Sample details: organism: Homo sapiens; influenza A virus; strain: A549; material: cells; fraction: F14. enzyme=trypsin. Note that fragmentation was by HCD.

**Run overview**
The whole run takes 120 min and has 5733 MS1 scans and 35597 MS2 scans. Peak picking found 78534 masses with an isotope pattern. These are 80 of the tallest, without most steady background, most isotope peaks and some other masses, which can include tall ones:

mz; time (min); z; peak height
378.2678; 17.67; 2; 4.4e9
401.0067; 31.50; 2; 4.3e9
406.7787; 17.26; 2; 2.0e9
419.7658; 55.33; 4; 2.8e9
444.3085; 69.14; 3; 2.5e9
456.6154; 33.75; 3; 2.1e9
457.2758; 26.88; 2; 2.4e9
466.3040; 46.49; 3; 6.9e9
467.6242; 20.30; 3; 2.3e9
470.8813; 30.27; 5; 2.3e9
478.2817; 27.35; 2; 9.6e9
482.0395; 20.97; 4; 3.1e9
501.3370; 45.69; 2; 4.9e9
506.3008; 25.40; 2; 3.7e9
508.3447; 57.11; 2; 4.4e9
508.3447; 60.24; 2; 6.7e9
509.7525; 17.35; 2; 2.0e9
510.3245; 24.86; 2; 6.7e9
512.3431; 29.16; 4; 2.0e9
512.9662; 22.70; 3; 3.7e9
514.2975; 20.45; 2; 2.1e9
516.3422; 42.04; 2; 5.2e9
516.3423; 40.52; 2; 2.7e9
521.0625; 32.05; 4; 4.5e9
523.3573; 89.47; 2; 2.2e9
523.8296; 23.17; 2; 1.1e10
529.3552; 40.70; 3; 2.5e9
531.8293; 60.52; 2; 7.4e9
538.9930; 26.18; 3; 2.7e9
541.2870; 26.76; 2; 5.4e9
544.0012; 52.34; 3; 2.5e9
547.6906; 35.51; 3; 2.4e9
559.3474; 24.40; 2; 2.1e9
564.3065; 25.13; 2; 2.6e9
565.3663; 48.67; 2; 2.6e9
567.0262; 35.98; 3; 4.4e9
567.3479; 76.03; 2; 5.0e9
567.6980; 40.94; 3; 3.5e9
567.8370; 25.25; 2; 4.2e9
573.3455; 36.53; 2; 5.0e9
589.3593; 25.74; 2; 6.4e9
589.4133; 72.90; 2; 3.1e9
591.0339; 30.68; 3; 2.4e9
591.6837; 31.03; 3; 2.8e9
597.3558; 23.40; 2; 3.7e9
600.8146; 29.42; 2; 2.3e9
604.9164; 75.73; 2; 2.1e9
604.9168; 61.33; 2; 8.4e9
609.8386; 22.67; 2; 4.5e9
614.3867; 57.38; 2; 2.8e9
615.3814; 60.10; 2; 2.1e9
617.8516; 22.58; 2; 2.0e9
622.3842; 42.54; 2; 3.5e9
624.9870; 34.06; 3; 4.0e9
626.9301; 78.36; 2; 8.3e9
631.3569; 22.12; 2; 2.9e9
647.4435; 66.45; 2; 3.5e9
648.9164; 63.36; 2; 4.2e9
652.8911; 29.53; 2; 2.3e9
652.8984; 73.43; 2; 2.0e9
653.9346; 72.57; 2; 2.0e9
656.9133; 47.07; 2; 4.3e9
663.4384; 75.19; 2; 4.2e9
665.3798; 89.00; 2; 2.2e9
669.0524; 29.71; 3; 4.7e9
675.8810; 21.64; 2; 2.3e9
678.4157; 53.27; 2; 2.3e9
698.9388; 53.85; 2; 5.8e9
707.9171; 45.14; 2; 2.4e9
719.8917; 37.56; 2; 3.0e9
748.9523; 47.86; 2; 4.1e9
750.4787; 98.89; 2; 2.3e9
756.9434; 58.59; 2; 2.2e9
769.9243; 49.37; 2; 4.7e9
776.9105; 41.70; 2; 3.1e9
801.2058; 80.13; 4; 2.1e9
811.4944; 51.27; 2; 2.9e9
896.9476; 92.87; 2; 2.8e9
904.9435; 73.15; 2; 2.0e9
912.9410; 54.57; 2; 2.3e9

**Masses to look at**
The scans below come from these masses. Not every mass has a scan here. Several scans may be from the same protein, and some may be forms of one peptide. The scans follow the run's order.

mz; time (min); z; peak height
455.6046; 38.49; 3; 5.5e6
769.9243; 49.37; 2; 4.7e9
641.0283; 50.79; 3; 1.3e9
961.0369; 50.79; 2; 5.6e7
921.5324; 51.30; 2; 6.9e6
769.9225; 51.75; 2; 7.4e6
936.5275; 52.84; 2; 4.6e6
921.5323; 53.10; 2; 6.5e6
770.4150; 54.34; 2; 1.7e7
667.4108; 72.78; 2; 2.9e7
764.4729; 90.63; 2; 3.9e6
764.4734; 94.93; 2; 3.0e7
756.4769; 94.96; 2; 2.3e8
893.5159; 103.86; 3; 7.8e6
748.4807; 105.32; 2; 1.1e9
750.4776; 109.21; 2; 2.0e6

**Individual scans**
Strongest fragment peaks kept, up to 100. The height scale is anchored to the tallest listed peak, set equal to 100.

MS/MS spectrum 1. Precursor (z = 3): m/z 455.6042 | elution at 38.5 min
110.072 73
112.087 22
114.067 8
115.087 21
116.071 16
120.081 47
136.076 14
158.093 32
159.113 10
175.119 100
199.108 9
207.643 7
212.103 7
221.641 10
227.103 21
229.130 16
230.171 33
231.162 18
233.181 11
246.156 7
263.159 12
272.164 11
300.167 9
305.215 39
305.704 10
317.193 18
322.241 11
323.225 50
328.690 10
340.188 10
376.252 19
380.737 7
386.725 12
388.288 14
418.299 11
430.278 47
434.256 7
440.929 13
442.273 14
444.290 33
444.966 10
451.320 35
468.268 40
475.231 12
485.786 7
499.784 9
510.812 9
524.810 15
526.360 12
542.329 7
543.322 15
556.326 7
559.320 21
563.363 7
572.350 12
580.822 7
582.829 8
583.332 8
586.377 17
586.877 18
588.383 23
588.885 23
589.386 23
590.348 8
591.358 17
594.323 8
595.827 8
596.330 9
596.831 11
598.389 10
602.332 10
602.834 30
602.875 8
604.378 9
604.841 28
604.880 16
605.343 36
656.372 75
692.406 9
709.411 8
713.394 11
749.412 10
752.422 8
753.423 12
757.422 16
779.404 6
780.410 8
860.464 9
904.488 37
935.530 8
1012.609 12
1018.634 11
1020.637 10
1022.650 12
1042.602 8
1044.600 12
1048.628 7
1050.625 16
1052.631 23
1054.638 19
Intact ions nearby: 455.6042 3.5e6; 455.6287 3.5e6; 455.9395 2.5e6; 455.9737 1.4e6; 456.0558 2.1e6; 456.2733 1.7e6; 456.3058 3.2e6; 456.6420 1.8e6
Peak annotations:
immonium R-NH3	112.087
immonium F	120.081
y1-NH3	158.093
y1	175.119
y2-NH3	229.130
b1^2	231.162
y2	246.156
y3-NH3	300.167
tag ion	305.215
y3	317.193
y6^2	328.690
int(PEI)	340.188
y4	430.278
b5^2	468.268
b6^2	524.810
y5	559.320
b2-NH3	591.358
y6	656.372
b3-NH3	692.406
y7	757.422
y8	904.488
b5	935.530
Possible identities:
  (+304.21)-RFTPEIAAR (confident, 99%)
From: Hemagglutinin (HA, A0A516TQ70, Influenza A virus)

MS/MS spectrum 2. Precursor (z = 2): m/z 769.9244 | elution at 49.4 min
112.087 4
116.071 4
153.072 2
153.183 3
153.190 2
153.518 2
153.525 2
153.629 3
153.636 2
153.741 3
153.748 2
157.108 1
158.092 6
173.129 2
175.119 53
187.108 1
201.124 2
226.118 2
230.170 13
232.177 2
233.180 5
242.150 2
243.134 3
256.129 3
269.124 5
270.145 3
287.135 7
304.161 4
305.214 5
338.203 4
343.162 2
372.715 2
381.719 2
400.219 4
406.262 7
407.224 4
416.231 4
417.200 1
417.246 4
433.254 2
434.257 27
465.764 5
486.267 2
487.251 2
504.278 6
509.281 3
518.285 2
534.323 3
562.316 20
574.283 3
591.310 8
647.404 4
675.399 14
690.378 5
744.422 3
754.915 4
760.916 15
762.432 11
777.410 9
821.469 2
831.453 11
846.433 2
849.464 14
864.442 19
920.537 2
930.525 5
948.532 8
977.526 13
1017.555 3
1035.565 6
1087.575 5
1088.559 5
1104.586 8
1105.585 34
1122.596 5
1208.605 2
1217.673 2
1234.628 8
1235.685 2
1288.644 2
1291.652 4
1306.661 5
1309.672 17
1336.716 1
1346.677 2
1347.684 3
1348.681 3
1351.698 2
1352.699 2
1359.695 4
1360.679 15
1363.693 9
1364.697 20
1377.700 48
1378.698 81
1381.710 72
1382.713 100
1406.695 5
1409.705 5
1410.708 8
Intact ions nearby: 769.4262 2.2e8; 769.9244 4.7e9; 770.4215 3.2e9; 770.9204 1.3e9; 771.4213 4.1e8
Peak annotations:
immonium R-NH3	112.087
y1-H2O	157.108
y1-NH3	158.092
int(LS-CO)	173.129
y1	175.119
int(SV)	187.108
int(LS)	201.124
int(QL)	242.150
int(LE)	243.134
y2-NH3	287.135
y2	304.161
tag ion	305.214
y3-NH3	400.219
a1	406.262
int(SSLE)	417.200
y3	417.246
b1	434.257
y4-H2O	486.267
y4-NH3	487.251
y4	504.278
a2	534.323
b2	562.316
y5-NH3	574.283
y5	591.310
a3	647.404
b3	675.399
y6	690.378
b4-H2O	744.422
prec-H2O^2	760.916
b4	762.432
y7	777.410
a5	821.469
b5-H2O	831.453
y8-H2O	846.433
b5	849.464
y8	864.442
a6	920.537
b6-H2O	930.525
b6	948.532
y9	977.526
b7-H2O	1017.555
b7	1035.565
y10-H2O	1087.575
y10-NH3	1088.559
b8-H2O	1104.586
y10	1105.585
b8	1122.596
b9-H2O	1217.673
b9	1235.685
Possible identities:
  (+304.21)-EQLSSVSSLER (leaning, 65%)
  (+304.21)-EQLSSVSSIER (doubtful, 35%)
From: Hemagglutinin (HA, A0A516TQ70, Influenza A virus)

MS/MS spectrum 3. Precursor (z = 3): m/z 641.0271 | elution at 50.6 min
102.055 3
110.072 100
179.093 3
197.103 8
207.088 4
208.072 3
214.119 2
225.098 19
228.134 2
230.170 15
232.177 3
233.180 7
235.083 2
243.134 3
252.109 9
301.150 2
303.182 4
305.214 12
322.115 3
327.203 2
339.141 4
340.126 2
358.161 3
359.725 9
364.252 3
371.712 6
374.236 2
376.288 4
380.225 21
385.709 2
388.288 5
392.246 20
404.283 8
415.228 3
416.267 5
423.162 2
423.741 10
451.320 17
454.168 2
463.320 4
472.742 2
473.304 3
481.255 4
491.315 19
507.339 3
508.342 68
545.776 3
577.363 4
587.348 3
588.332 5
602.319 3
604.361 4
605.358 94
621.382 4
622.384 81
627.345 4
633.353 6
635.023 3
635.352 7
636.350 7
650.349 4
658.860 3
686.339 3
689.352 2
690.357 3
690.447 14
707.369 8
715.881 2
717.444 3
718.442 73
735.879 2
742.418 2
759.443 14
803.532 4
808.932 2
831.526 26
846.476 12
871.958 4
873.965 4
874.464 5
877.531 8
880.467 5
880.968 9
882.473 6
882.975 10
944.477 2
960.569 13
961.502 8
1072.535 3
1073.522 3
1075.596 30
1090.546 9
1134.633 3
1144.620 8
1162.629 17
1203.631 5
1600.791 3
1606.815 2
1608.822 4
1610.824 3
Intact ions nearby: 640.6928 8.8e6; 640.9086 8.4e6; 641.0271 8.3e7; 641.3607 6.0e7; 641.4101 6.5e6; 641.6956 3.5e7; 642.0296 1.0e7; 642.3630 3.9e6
Peak annotations:
immonium E	102.055
immonium H	110.072
int(SH-CO)	197.103
int(SH-H2O)	207.088
int(VN)	214.119
int(SH)	225.098
int(NL)	228.134
int(LE)	243.134
int(HN)	252.109
y3-NH3^2	303.182
tag ion	305.214
int(DSH-H2O)	322.115
int(VNL)	327.203
int(SHN)	339.141
int(DSH)	340.126
int(LED)	358.161
a1	364.252
y4-NH3^2	371.712
y4^2	380.225
b1	392.246
y5-NH3^2	415.228
y5^2	423.741
y1	451.320
int(DSHN)	454.168
a2	463.320
y6-NH3^2	472.742
b2-H2O	473.304
y6^2	481.255
b2	491.315
y2	508.342
y7^2	545.776
a3	577.363
b3-H2O	587.348
b3-NH3	588.332
y8^2	602.319
b3	605.358
y3	622.384
prec-H2O^3	635.023
prec-NH3^3	635.352
b9^2	650.349
y9^2	658.860
a4	690.447
b10^2	707.369
y10^2	715.881
b4	718.442
b11^2	735.879
y4-NH3	742.418
y4	759.443
a5	803.532
b5	831.526
y5	846.476
y6-NH3	944.477
b6	960.569
y6	961.502
y7-H2O	1072.535
y7-NH3	1073.522
b7	1075.596
y7	1090.546
a8	1134.633
b8-H2O	1144.620
b8	1162.629
y8	1203.631
Possible identities:
  (+304.21)-SVNLLEDSHNGK(+304.21) (confident, 99%)
From: Hemagglutinin (HA, A0A516TQ70, Influenza A virus)

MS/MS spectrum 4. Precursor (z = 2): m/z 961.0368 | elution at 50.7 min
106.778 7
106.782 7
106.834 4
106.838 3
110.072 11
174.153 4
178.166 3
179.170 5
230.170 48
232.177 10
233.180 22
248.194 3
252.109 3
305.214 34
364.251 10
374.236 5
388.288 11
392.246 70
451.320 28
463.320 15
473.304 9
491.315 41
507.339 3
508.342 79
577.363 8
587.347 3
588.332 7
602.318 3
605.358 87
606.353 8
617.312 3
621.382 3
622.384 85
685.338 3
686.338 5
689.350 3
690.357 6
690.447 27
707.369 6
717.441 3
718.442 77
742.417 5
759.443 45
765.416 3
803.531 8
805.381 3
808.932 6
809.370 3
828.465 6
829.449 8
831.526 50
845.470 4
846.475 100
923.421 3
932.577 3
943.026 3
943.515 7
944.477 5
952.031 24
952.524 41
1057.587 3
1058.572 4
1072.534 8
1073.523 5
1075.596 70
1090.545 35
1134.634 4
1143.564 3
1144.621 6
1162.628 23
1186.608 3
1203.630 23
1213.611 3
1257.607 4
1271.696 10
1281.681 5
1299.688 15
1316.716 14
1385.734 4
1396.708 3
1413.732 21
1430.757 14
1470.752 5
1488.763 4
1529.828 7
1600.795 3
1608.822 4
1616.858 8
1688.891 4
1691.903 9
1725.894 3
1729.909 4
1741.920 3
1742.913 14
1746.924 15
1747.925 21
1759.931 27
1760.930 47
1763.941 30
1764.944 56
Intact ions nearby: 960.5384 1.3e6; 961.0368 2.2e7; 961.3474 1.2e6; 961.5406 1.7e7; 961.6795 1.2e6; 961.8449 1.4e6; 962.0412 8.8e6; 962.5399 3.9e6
Same neutral mass as scan 3, in a different charge state and at about the same time. Recurring here: that scan's y1, y2, y3, y4, y5, y7, y8 and y8^2.
Peak annotations:
immonium H	110.072
int(HN)	252.109
tag ion	305.214
a1	364.251
b1	392.246
y1	451.320
a2	463.320
b2-H2O	473.304
b2	491.315
y2	508.342
a3	577.363
b3-H2O	587.347
b3-NH3	588.332
y8^2	602.318
b3	605.358
y3	622.384
a4	690.447
b10^2	707.369
b4	718.442
y4-NH3	742.417
y4	759.443
y11^2	765.416
a5	803.531
y5-H2O	828.465
y5-NH3	829.449
b5	831.526
y5	846.475
y6-NH3	944.477
prec-H2O^2	952.031
prec-NH3^2	952.524
b7-H2O	1057.587
b7-NH3	1058.572
y7-H2O	1072.534
y7-NH3	1073.523
b7	1075.596
y7	1090.545
a8	1134.634
b8-H2O	1144.621
b8	1162.628
y8-NH3	1186.608
y8	1203.630
a9	1271.696
b9-H2O	1281.681
b9	1299.688
y9	1316.716
a10	1385.734
b10-NH3	1396.708
b10	1413.732
y10	1430.757
b11	1470.752
y11	1529.828
Possible identities:
  (+304.21)-SVNLLEDSHNGK(+304.21) (confident, 99%)
From: Hemagglutinin (HA, A0A516TQ70, Influenza A virus)

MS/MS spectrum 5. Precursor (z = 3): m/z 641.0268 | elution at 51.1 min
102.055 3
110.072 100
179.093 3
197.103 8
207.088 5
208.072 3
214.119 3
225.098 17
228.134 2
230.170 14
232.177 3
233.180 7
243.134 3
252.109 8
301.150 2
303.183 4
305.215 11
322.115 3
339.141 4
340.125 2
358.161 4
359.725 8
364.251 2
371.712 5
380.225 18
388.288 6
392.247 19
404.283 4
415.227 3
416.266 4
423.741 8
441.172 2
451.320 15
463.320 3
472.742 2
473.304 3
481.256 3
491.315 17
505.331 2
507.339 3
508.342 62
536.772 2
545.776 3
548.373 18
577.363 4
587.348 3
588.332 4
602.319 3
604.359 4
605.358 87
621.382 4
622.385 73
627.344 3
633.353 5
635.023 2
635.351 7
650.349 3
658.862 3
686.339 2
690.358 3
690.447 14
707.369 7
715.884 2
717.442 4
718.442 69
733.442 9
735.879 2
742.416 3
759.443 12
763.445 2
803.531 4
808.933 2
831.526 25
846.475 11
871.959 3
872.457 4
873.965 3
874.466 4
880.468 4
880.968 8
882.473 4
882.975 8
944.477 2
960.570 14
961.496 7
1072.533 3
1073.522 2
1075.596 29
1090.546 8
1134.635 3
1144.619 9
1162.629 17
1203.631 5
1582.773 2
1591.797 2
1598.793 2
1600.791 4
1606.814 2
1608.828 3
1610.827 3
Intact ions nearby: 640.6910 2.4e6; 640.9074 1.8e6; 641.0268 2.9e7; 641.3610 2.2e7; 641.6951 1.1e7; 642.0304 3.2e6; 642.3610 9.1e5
The same neutral mass as scan 4, in a different charge state and at about the same time. Shared peaks include scan 4's y1, y2, y3, y4, y5, y7, y8 and y8^2.
Peak annotations:
immonium E	102.055
immonium H	110.072
int(SH-CO)	197.103
int(SH-H2O)	207.088
int(VN)	214.119
int(SH)	225.098
int(NL)	228.134
int(LE)	243.134
int(HN)	252.109
y3-NH3^2	303.183
tag ion	305.215
int(DSH-H2O)	322.115
int(SHN)	339.141
int(DSH)	340.125
int(LED)	358.161
a1	364.251
y4-NH3^2	371.712
y4^2	380.225
b1	392.247
y5-NH3^2	415.227
y5^2	423.741
y1	451.320
a2	463.320
y6-NH3^2	472.742
b2-H2O	473.304
y6^2	481.256
b2	491.315
y2	508.342
y7-H2O^2	536.772
y7^2	545.776
a3	577.363
b3-H2O	587.348
b3-NH3	588.332
y8^2	602.319
b3	605.358
y3	622.385
prec-H2O^3	635.023
prec-NH3^3	635.351
b9^2	650.349
y9^2	658.862
a4	690.447
b10^2	707.369
y10^2	715.884
b4	718.442
b11^2	735.879
y4-NH3	742.416
y4	759.443
a5	803.531
b5	831.526
y5	846.475
y6-NH3	944.477
b6	960.570
y6	961.496
y7-H2O	1072.533
y7-NH3	1073.522
b7	1075.596
y7	1090.546
a8	1134.635
b8-H2O	1144.619
b8	1162.629
y8	1203.631
Possible identities:
  (+304.21)-SVNLLEDSHNGK(+304.21) (confident, 99%)
From: Hemagglutinin (HA, A0A516TQ70, Influenza A virus)

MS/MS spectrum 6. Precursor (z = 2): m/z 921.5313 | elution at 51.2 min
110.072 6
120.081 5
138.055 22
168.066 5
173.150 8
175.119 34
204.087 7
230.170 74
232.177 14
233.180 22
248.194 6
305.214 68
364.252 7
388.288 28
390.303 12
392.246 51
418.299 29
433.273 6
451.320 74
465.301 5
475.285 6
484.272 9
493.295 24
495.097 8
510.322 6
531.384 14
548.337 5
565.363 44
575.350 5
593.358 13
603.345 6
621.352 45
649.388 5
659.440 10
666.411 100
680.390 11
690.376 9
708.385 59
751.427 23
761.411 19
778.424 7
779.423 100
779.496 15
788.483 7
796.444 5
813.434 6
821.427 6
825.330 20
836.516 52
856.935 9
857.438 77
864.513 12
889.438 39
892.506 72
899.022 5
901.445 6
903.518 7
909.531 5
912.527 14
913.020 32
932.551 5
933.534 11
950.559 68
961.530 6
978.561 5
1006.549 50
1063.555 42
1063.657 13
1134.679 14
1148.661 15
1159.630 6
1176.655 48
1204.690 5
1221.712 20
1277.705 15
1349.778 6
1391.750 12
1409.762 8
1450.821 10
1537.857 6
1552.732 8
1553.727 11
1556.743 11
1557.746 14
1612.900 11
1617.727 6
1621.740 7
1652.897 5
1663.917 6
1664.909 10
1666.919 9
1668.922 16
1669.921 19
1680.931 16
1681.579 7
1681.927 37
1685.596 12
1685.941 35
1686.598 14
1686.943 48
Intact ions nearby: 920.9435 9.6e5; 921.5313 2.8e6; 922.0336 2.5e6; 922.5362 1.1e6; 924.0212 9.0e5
Peak annotations:
tag ion	305.214
a1	364.252
b1	392.246
y1	451.320
a2	465.301
b2-H2O	475.285
b2	493.295
y2-NH3	548.337
y2	565.363
a3	593.358
b3-H2O	603.345
b3	621.352
y3-NH3	649.388
y3	666.411
a4	680.390
b4-H2O	690.376
b4	708.385
a5	751.427
b5-H2O	761.411
b5	779.423
y4	779.496
y5	836.516
a6	864.513
b6	892.506
prec-H2O^2	912.527
prec-NH3^2	913.020
y6-H2O	932.551
y6-NH3	933.534
y6	950.559
a7	978.561
b7	1006.549
y8	1134.679
a9	1148.661
b9-NH3	1159.630
b9	1176.655
y9-NH3	1204.690
y9	1221.712
b10	1277.705
y10	1349.778
b11	1391.750
y11	1450.821
Possible identities:
  (+304.21)-STQSAINGITNK(+304.21) (confident, 99%)
From: a variant or close relative of Hemagglutinin (HA, A0A516TQ70, Influenza A virus)

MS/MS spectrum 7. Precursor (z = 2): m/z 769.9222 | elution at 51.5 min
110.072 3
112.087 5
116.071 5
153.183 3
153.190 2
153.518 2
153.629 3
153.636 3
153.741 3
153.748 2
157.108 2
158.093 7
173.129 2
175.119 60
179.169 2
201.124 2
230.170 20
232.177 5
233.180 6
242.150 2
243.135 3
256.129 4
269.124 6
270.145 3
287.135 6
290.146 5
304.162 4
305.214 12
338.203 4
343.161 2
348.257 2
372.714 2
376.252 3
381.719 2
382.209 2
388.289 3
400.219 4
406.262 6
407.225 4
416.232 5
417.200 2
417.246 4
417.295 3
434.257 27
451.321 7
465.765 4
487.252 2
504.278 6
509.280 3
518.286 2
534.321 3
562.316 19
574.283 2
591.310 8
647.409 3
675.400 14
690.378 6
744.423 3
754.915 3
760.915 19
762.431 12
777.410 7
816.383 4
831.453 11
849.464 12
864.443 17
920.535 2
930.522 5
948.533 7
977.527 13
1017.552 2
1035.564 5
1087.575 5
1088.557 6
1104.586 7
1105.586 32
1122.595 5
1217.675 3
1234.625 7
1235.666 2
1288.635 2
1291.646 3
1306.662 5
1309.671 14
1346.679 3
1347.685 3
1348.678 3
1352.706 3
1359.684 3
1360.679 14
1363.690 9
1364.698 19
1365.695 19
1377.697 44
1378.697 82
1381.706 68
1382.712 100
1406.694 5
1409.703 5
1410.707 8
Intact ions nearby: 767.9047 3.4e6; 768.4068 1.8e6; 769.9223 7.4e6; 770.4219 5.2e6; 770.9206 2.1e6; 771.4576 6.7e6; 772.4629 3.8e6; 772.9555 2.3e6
Peak annotations:
immonium R-NH3	112.087
y1-H2O	157.108
y1-NH3	158.093
int(LS-CO)	173.129
y1	175.119
int(LS)	201.124
int(QL)	242.150
int(LE)	243.135
y2-NH3	287.135
y2	304.162
tag ion	305.214
y3-NH3	400.219
a1	406.262
int(SSLE)	417.200
y3	417.246
b1	434.257
y4-NH3	487.252
y4	504.278
a2	534.321
b2	562.316
y5-NH3	574.283
y5	591.310
a3	647.409
b3	675.400
y6	690.378
b4-H2O	744.423
prec-H2O^2	760.915
b4	762.431
y7	777.410
b5-H2O	831.453
b5	849.464
y8	864.443
a6	920.535
b6-H2O	930.522
b6	948.533
y9	977.527
b7-H2O	1017.552
b7	1035.564
y10-H2O	1087.575
y10-NH3	1088.557
b8-H2O	1104.586
y10	1105.586
b8	1122.595
b9-H2O	1217.675
b10-NH3	1347.685
b10-NH3 13C	1348.678
Possible identities:
  (+304.21)-EQLSSVSSLER (leaning, 65%)
  (+304.21)-EQLSSVSSIER (doubtful, 35%)
From: Hemagglutinin (HA, A0A516TQ70, Influenza A virus)

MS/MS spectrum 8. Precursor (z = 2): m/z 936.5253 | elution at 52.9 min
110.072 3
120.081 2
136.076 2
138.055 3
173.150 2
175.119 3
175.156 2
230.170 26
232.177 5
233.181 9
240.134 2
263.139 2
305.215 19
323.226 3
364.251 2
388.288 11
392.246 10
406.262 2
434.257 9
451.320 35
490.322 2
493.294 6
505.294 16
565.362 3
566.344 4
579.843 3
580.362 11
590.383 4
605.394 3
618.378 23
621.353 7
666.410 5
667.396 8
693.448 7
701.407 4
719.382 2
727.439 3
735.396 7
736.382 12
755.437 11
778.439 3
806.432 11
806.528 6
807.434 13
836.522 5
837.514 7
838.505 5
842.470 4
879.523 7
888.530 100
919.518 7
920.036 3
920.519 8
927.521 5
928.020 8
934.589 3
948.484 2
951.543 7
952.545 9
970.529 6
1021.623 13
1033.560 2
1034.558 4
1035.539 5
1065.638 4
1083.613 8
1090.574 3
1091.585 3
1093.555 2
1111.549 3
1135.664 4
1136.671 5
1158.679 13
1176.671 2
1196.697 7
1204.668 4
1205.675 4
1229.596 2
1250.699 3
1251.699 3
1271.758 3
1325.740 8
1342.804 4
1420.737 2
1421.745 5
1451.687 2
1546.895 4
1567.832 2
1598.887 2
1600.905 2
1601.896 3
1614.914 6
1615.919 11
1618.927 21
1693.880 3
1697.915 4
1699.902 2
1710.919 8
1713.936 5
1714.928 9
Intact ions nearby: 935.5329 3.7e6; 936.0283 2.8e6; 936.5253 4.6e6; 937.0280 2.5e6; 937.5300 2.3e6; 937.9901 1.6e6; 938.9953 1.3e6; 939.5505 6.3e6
Peak annotations:
tag ion	305.215
a1	364.251
b1	392.246
y1	451.320
b2	493.294
y2	565.362
b3	621.353
y3	666.410
b4	736.382
y5	836.522
prec-NH3^2	927.521
prec-NH3^2 13C	928.020
y6	951.543
y6 13C	952.545
b7	1035.539
y8	1135.664
y8 13C	1136.671
y9	1250.699
y9 13C	1251.699
b11	1420.737
b11 13C	1421.745
Possible identities:
  (+304.21)-STQDAIDGITNK(+304.21) as its M+1 isotope (confident, 99%)
From: Hemagglutinin (HA, A0A516TQ70, Influenza A virus) (or a close relative)

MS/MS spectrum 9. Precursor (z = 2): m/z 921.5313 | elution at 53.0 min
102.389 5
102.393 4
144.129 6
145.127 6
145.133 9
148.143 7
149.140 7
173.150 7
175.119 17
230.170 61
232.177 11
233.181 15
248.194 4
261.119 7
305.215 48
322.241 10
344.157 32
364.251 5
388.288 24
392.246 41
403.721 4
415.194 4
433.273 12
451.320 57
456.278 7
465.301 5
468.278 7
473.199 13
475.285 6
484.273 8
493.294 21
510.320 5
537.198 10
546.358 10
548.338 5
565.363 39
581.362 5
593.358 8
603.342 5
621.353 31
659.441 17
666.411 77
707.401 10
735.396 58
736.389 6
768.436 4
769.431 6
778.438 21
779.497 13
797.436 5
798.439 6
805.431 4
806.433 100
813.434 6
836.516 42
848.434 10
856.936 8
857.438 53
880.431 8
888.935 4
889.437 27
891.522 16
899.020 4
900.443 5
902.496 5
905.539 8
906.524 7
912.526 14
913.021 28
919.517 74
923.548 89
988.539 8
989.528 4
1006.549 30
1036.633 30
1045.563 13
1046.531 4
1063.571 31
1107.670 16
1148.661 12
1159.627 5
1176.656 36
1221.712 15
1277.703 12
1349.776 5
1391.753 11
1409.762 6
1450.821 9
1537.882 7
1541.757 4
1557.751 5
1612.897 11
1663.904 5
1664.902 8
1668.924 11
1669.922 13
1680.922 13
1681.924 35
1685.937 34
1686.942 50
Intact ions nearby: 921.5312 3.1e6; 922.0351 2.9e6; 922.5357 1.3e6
Same precursor as scan 6, but 2 min later. The peaks in common include that scan's y1, y2, y3, y4, y5, y9, y10 and y11.
Peak annotations:
tag ion	305.215
a1	364.251
b1	392.246
y1	451.320
a2	465.301
b2-H2O	475.285
b2	493.294
y2-NH3	548.338
y2	565.363
a3	593.358
b3-H2O	603.342
b3	621.353
y3	666.411
y4	779.497
y5	836.516
prec-H2O^2	912.526
prec-NH3^2	913.021
b7-H2O	988.539
b7-NH3	989.528
b7	1006.549
b8-H2O	1045.563
b8	1063.571
a9	1148.661
b9-NH3	1159.627
b9	1176.656
y9	1221.712
b10	1277.703
y10	1349.776
b11	1391.753
y11	1450.821
Possible identities:
  (+304.21)-STQSAINGITNK(+304.21) (confident, 99%)
From: a variant or close relative of Hemagglutinin (HA, A0A516TQ70, Influenza A virus)

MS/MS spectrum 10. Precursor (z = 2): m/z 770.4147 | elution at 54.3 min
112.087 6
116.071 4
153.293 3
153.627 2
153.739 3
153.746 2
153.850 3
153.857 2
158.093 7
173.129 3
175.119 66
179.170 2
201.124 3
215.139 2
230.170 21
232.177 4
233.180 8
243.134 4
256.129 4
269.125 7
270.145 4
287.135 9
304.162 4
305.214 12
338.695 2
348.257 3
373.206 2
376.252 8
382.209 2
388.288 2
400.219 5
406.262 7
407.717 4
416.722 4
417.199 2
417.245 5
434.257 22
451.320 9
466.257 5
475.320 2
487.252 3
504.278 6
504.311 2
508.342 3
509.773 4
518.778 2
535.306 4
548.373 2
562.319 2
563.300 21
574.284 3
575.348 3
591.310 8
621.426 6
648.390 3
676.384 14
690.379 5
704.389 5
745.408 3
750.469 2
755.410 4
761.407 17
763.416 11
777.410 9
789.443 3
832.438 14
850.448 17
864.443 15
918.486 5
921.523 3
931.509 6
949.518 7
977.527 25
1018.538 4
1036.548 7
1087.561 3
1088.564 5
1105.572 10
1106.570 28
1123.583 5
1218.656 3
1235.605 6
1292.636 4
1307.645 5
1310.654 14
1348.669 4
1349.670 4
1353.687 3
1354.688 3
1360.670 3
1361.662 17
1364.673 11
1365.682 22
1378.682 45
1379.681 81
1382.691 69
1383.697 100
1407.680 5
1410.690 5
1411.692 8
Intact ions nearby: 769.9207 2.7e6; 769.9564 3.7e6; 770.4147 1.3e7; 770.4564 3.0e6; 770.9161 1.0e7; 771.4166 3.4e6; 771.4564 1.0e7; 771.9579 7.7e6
Peak annotations:
immonium R-NH3	112.087
y1-NH3	158.093
int(LS-CO)	173.129
y1	175.119
int(LS)	201.124
int(Q(+0.98)L-CO)	215.139
int(Q(+0.98)L)	243.134
y2-NH3	287.135
y2	304.162
tag ion	305.214
y3-NH3	400.219
a1	406.262
int(Q(+0.98)LSS)	417.199
y3	417.245
b1	434.257
y4-NH3	487.252
y4	504.278
a2	535.306
b2	563.300
y5-NH3	574.284
y5	591.310
a3	648.390
b3	676.384
y6	690.379
b4-H2O	745.408
prec-H2O^2	761.407
b4	763.416
y7	777.410
b5-H2O	832.438
b5	850.448
y8	864.443
a6	921.523
b6-H2O	931.509
b6	949.518
y9	977.527
b7-H2O	1018.538
b7	1036.548
y10-H2O	1088.564
b8-H2O	1105.572
y10	1106.570
b8	1123.583
b9-H2O	1218.656
b10-NH3	1348.669
b10-NH3 13C	1349.670
Possible identities:
  (+304.21)-EQ(+0.98)LSSVSSLER (tentative, 55%)
  (+304.21)-EQ(+0.98)LSSVSSIER (tentative, 45%)
From: Hemagglutinin (HA, A0A516TQ70, Influenza A virus)

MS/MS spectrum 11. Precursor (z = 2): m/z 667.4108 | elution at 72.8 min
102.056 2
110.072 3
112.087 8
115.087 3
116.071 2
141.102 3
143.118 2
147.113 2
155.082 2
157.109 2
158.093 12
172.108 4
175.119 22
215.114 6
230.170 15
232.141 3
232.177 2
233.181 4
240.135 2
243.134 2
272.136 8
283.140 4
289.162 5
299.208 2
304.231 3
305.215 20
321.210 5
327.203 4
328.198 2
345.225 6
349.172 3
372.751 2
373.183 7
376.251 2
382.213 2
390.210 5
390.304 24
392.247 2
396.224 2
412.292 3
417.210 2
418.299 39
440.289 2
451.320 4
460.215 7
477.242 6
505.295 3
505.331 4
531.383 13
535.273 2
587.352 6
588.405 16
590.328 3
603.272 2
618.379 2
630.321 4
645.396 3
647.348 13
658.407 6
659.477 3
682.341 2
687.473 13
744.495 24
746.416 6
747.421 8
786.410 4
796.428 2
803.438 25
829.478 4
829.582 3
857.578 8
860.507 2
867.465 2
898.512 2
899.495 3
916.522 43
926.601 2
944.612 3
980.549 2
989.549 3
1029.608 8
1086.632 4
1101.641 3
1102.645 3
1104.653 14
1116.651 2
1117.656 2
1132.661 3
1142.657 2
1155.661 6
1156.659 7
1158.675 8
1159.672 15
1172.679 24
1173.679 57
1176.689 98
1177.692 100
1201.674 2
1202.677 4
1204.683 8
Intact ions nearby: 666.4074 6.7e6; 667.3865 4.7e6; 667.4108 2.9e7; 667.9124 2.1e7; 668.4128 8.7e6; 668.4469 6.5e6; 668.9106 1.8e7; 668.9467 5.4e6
Peak annotations:
immonium R-NH3	112.087
y1-H2O	157.109
y1-NH3	158.093
y1	175.119
y2-NH3	215.114
y2	232.141
y3-NH3	272.136
y3	289.162
tag ion	305.215
int(LGVG)	327.203
y4-NH3	373.183
y4	390.210
a1	390.304
b1	418.299
y5-NH3	460.215
y5	477.242
b2	531.383
b3	588.405
y6	590.328
y7-NH3	630.321
y7	647.348
prec-H2O^2	658.407
a4	659.477
b4	687.473
b5	744.495
y8	746.416
y9-NH3	786.410
y9	803.438
a6	829.582
b6	857.578
y10-H2O	898.512
y10-NH3	899.495
y10	916.522
b7-H2O	926.601
b7	944.612
Possible identities:
  (+304.21)-ILGVGISTGGR (confident, 99%)
From: Bifunctional UDP-N-acetylglucosamine 2-epimerase/N-acetylmannosamine kinase (GNE, Q9Y223)
Likely interfering peptide: (+304.21)-AELELELGR, 2+, precursor 667.39. Ions: y3 345.225, b2 505.295, y5 587.352, b3 618.379, b4 747.421, y7 829.478, b5 860.507, b6 989.549

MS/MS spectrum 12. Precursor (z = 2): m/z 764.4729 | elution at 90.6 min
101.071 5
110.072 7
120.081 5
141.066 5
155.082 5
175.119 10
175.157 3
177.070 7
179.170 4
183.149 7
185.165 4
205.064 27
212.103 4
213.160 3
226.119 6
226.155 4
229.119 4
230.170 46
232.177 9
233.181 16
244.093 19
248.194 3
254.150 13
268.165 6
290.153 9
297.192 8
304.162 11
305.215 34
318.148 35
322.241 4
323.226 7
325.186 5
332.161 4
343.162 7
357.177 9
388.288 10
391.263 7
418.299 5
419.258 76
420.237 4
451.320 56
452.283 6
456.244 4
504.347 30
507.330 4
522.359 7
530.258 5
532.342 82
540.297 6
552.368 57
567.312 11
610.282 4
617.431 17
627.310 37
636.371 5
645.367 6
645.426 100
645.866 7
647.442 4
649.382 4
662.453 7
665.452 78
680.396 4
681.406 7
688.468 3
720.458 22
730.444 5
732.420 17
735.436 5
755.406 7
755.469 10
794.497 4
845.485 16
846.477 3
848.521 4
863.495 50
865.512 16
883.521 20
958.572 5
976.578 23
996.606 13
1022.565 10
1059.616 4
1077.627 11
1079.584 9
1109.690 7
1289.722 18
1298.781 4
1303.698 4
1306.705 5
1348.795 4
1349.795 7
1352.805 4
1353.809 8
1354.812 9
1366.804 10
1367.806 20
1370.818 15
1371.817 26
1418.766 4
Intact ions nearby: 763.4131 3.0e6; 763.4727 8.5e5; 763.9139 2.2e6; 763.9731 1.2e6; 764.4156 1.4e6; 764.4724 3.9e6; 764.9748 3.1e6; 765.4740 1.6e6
Peak annotations:
tag ion	305.215
int(LW(+31.99))	332.161
a1	391.263
b1	419.258
y1	451.320
a2	504.347
b2	532.342
y2	552.368
a3	617.431
b3	645.426
y3-H2O	647.442
y3	665.452
prec-H2O^2	755.469
b4-H2O	845.485
b4-NH3	846.477
b4	863.495
y4-H2O	865.512
y4	883.521
b5-H2O	958.572
b5	976.578
y5	996.606
b6-H2O	1059.616
b6	1077.627
y6	1109.690
Possible identities:
  (+304.21)-NLLW(+31.99)ITK(+304.21) (doubtful, 30%)
  (+304.21)-NLLW(+31.99)LTK(+304.21) (doubtful, 30%)
  (+304.21)-NLIW(+31.99)LTK(+304.21) (doubtful, 25%)
From: Hemagglutinin (HA, A0A516TQ70, Influenza A virus)

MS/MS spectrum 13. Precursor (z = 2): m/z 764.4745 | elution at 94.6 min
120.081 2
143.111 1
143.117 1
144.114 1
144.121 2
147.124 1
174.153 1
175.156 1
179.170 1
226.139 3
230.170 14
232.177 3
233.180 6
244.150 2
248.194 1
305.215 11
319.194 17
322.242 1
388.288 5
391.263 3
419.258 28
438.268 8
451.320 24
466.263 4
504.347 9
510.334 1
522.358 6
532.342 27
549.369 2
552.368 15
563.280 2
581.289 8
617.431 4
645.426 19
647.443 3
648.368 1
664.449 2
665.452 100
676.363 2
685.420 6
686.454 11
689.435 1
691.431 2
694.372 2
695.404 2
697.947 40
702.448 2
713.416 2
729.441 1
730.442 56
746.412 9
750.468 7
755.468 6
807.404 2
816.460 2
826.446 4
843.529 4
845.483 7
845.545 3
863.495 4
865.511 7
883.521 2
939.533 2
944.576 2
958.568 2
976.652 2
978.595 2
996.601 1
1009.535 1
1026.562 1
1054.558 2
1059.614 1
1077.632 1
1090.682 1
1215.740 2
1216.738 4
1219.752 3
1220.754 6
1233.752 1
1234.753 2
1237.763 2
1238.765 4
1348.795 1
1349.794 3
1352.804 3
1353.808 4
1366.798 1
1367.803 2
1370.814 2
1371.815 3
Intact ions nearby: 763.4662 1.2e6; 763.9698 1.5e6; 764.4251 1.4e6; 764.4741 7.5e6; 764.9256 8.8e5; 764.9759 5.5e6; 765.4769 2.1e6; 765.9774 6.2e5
Peak annotations:
tag ion	305.215
a1	391.263
b1	419.258
y1	451.320
a2	504.347
b2	532.342
y2	552.368
a3	617.431
b3	645.426
y3-H2O	647.443
y3	665.452
prec-H2O^2	755.468
b4-H2O	845.483
b4	863.495
y4-H2O	865.511
y4	883.521
b5-H2O	958.568
y5-H2O	978.595
y5	996.601
b6-H2O	1059.614
b6	1077.632
Possible identities:
  (+304.21)-NLLW(+31.99)ITK(+304.21) (doubtful, 30%)
  (+304.21)-NLLW(+31.99)LTK(+304.21) (doubtful, 30%)
  (+304.21)-NLIW(+31.99)LTK(+304.21) (doubtful, 25%)
From: Hemagglutinin (HA, A0A516TQ70, Influenza A virus)

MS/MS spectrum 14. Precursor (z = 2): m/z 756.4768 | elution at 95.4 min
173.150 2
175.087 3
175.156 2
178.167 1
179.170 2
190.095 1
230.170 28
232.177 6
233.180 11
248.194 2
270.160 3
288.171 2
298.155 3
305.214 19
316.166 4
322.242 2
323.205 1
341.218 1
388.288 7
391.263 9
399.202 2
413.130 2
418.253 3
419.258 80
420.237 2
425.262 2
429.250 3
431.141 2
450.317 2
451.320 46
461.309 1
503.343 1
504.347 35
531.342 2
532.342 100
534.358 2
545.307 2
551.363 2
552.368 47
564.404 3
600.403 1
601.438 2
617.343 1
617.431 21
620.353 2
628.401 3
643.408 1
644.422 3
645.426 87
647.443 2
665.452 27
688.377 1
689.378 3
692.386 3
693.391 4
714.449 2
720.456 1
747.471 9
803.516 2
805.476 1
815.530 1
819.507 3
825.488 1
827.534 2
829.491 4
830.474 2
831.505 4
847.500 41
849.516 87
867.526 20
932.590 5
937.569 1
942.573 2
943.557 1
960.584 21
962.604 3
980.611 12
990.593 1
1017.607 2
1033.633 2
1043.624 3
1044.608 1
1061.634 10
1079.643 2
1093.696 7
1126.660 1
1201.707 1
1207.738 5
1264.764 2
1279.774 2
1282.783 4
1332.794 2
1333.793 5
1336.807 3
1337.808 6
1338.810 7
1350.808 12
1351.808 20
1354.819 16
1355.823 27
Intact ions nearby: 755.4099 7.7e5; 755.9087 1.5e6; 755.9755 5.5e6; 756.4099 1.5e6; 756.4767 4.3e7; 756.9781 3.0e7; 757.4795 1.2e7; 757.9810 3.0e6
Peak annotations:
int(LW(+15.99)-CO)	288.171
tag ion	305.214
int(LW(+15.99))	316.166
a1	391.263
b1	419.258
y4-H2O^2	425.262
int(LLW(+15.99))	429.250
y1	451.320
a2	504.347
b2	532.342
y2-H2O	534.358
y2	552.368
a3	617.431
b3-NH3	628.401
b3	645.426
y3-H2O	647.443
y3	665.452
prec-H2O^2	747.471
a4	819.507
b4-H2O	829.491
b4-NH3	830.474
b4	847.500
y4-H2O	849.516
y4	867.526
a5	932.590
b5-H2O	942.573
b5-NH3	943.557
b5	960.584
y5-H2O	962.604
y5	980.611
a6	1033.633
b6-H2O	1043.624
b6-NH3	1044.608
b6	1061.634
y6	1093.696
Possible identities:
  (+304.21)-NLLW(+15.99)ITK(+304.21) (doubtful, 30%)
  (+304.21)-NLLW(+15.99)LTK(+304.21) (doubtful, 30%)
  (+304.21)-NLIW(+15.99)LTK(+304.21) (doubtful, 25%)
From: Hemagglutinin (HA, A0A516TQ70, Influenza A virus)

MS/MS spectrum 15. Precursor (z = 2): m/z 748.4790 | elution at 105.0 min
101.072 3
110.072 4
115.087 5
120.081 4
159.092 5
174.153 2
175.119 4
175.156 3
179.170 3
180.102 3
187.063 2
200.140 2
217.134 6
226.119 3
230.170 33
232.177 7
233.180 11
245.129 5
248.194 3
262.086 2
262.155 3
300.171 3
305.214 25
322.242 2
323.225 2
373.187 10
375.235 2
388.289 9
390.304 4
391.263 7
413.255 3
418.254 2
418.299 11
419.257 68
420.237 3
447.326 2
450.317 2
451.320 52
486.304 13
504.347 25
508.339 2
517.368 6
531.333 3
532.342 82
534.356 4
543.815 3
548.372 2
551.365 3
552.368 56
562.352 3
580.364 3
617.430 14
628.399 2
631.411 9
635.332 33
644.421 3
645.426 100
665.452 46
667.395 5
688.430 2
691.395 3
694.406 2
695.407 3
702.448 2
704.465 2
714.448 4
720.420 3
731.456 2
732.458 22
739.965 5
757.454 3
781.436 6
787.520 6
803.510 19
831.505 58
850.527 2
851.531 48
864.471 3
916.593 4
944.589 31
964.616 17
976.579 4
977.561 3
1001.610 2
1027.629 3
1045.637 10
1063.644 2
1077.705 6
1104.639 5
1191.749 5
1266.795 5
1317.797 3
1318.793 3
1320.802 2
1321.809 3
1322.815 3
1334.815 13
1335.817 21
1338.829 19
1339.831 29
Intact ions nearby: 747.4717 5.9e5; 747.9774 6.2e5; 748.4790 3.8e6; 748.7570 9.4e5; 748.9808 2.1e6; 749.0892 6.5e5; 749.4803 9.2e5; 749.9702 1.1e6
Peak annotations:
immonium W	159.092
int(LW)	300.171
tag ion	305.214
a1	391.263
int(LLW)	413.255
b1	419.257
y1	451.320
a2	504.347
b2	532.342
y2-H2O	534.356
y2	552.368
a3	617.430
b3-NH3	628.399
b3	645.426
y3	665.452
prec-NH3^2	739.965
a4	803.510
b4	831.505
y4	851.531
a5	916.593
b5	944.589
y5	964.616
b6-H2O	1027.629
b6	1045.637
y6	1077.705
Possible identities:
  (+304.21)-NLLWLTK(+304.21) (tentative, 50%)
  (+304.21)-NLLWITK(+304.21) (doubtful, 30%)
  (+304.21)-NLIWLTK(+304.21) (doubtful, 15%)
From: Hemagglutinin (HA, A0A516TQ70, Influenza A virus)

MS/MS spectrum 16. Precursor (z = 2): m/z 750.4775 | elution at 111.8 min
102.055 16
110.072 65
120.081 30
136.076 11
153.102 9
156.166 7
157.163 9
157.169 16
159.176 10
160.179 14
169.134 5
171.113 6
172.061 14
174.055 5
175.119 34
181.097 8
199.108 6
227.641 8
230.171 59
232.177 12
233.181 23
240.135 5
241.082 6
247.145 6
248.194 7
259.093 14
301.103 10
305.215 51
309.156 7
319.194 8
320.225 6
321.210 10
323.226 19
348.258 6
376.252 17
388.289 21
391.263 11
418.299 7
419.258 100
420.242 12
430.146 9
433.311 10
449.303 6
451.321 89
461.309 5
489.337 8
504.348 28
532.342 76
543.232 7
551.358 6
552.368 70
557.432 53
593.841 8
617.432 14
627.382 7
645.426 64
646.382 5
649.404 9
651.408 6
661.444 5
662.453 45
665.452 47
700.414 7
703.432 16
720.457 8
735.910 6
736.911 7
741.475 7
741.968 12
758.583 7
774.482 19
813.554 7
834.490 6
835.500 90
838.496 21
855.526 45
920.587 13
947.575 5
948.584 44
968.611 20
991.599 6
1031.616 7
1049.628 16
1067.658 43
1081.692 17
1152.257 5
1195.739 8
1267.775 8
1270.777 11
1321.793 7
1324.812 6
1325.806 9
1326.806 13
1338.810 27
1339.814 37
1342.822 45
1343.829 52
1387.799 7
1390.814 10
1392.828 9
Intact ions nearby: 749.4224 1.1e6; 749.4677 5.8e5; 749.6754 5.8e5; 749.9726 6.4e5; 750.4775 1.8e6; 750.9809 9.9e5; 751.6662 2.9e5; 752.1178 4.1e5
Peak annotations:
tag ion	305.215
a1	391.263
b1	419.258
y1-H2O	433.311
y1	451.321
a2	504.348
b2	532.342
y2	552.368
a3	617.432
b3	645.426
y3	665.452
prec-H2O^2	741.475
prec-NH3^2	741.968
b4	835.500
y4-NH3	838.496
y4	855.526
a5	920.587
b5	948.584
y5	968.611
b6-H2O	1031.616
b6	1049.628
y6	1081.692
Possible identities:
  (+304.21)-NLLW(+3.99)ITK(+304.21) (doubtful, 30%)
  (+304.21)-NLLW(+3.99)LTK(+304.21) (doubtful, 30%)
  (+304.21)-NLIW(+3.99)LTK(+304.21) (doubtful, 25%)
From: Hemagglutinin (HA, A0A516TQ70, Influenza A virus)

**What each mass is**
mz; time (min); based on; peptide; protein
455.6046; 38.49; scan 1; (+304.21)-RFTPEIAAR; Hemagglutinin (A0A516TQ70)
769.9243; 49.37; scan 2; (+304.21)-EQLSSVSSLER (I or L uncertain); Hemagglutinin (A0A516TQ70)
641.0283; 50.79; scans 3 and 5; (+304.21)-SVNLLEDSHNGK(+304.21); Hemagglutinin (A0A516TQ70)
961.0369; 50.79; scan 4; (+304.21)-SVNLLEDSHNGK(+304.21); Hemagglutinin (A0A516TQ70)
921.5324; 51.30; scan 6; (+304.21)-STQSAINGITNK(+304.21); a variant or close relative of Hemagglutinin (A0A516TQ70)
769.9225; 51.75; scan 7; (+304.21)-EQLSSVSSLER (I or L uncertain); Hemagglutinin (A0A516TQ70)
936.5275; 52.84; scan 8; (+304.21)-STQDAIDGITNK(+304.21) as its M+1 isotope; Hemagglutinin (A0A516TQ70) (or a close relative)
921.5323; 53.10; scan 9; (+304.21)-STQSAINGITNK(+304.21); a variant or close relative of Hemagglutinin (A0A516TQ70)
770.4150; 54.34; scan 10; (+304.21)-EQ(+0.98)LSSVSSLER (I or L uncertain); Hemagglutinin (A0A516TQ70)
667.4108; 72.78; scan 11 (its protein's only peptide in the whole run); (+304.21)-ILGVGISTGGR; GNE (rests on one peptide)
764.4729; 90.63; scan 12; (+304.21)-NLLW(+31.99)ITK(+304.21) (I or L uncertain); Hemagglutinin (A0A516TQ70)
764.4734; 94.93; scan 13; (+304.21)-NLLW(+31.99)ITK(+304.21) (I or L uncertain); Hemagglutinin (A0A516TQ70)
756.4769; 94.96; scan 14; (+304.21)-NLLW(+15.99)ITK(+304.21) (I or L uncertain); Hemagglutinin (A0A516TQ70)
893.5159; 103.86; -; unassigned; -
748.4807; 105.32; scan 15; (+304.21)-NLLWLTK(+304.21) (I or L uncertain); Hemagglutinin (A0A516TQ70)
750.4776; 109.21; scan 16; (+304.21)-NLLW(+3.99)ITK(+304.21) (I or L uncertain); Hemagglutinin (A0A516TQ70)

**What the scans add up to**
- Scans 1, 2, 3, 4, 5, 6, 7, 8, 9, 10, 12, 13, 14, 15 and 16: 7 peptides of Hemagglutinin (HA, A0A516TQ70, Influenza A virus) or of its close relatives.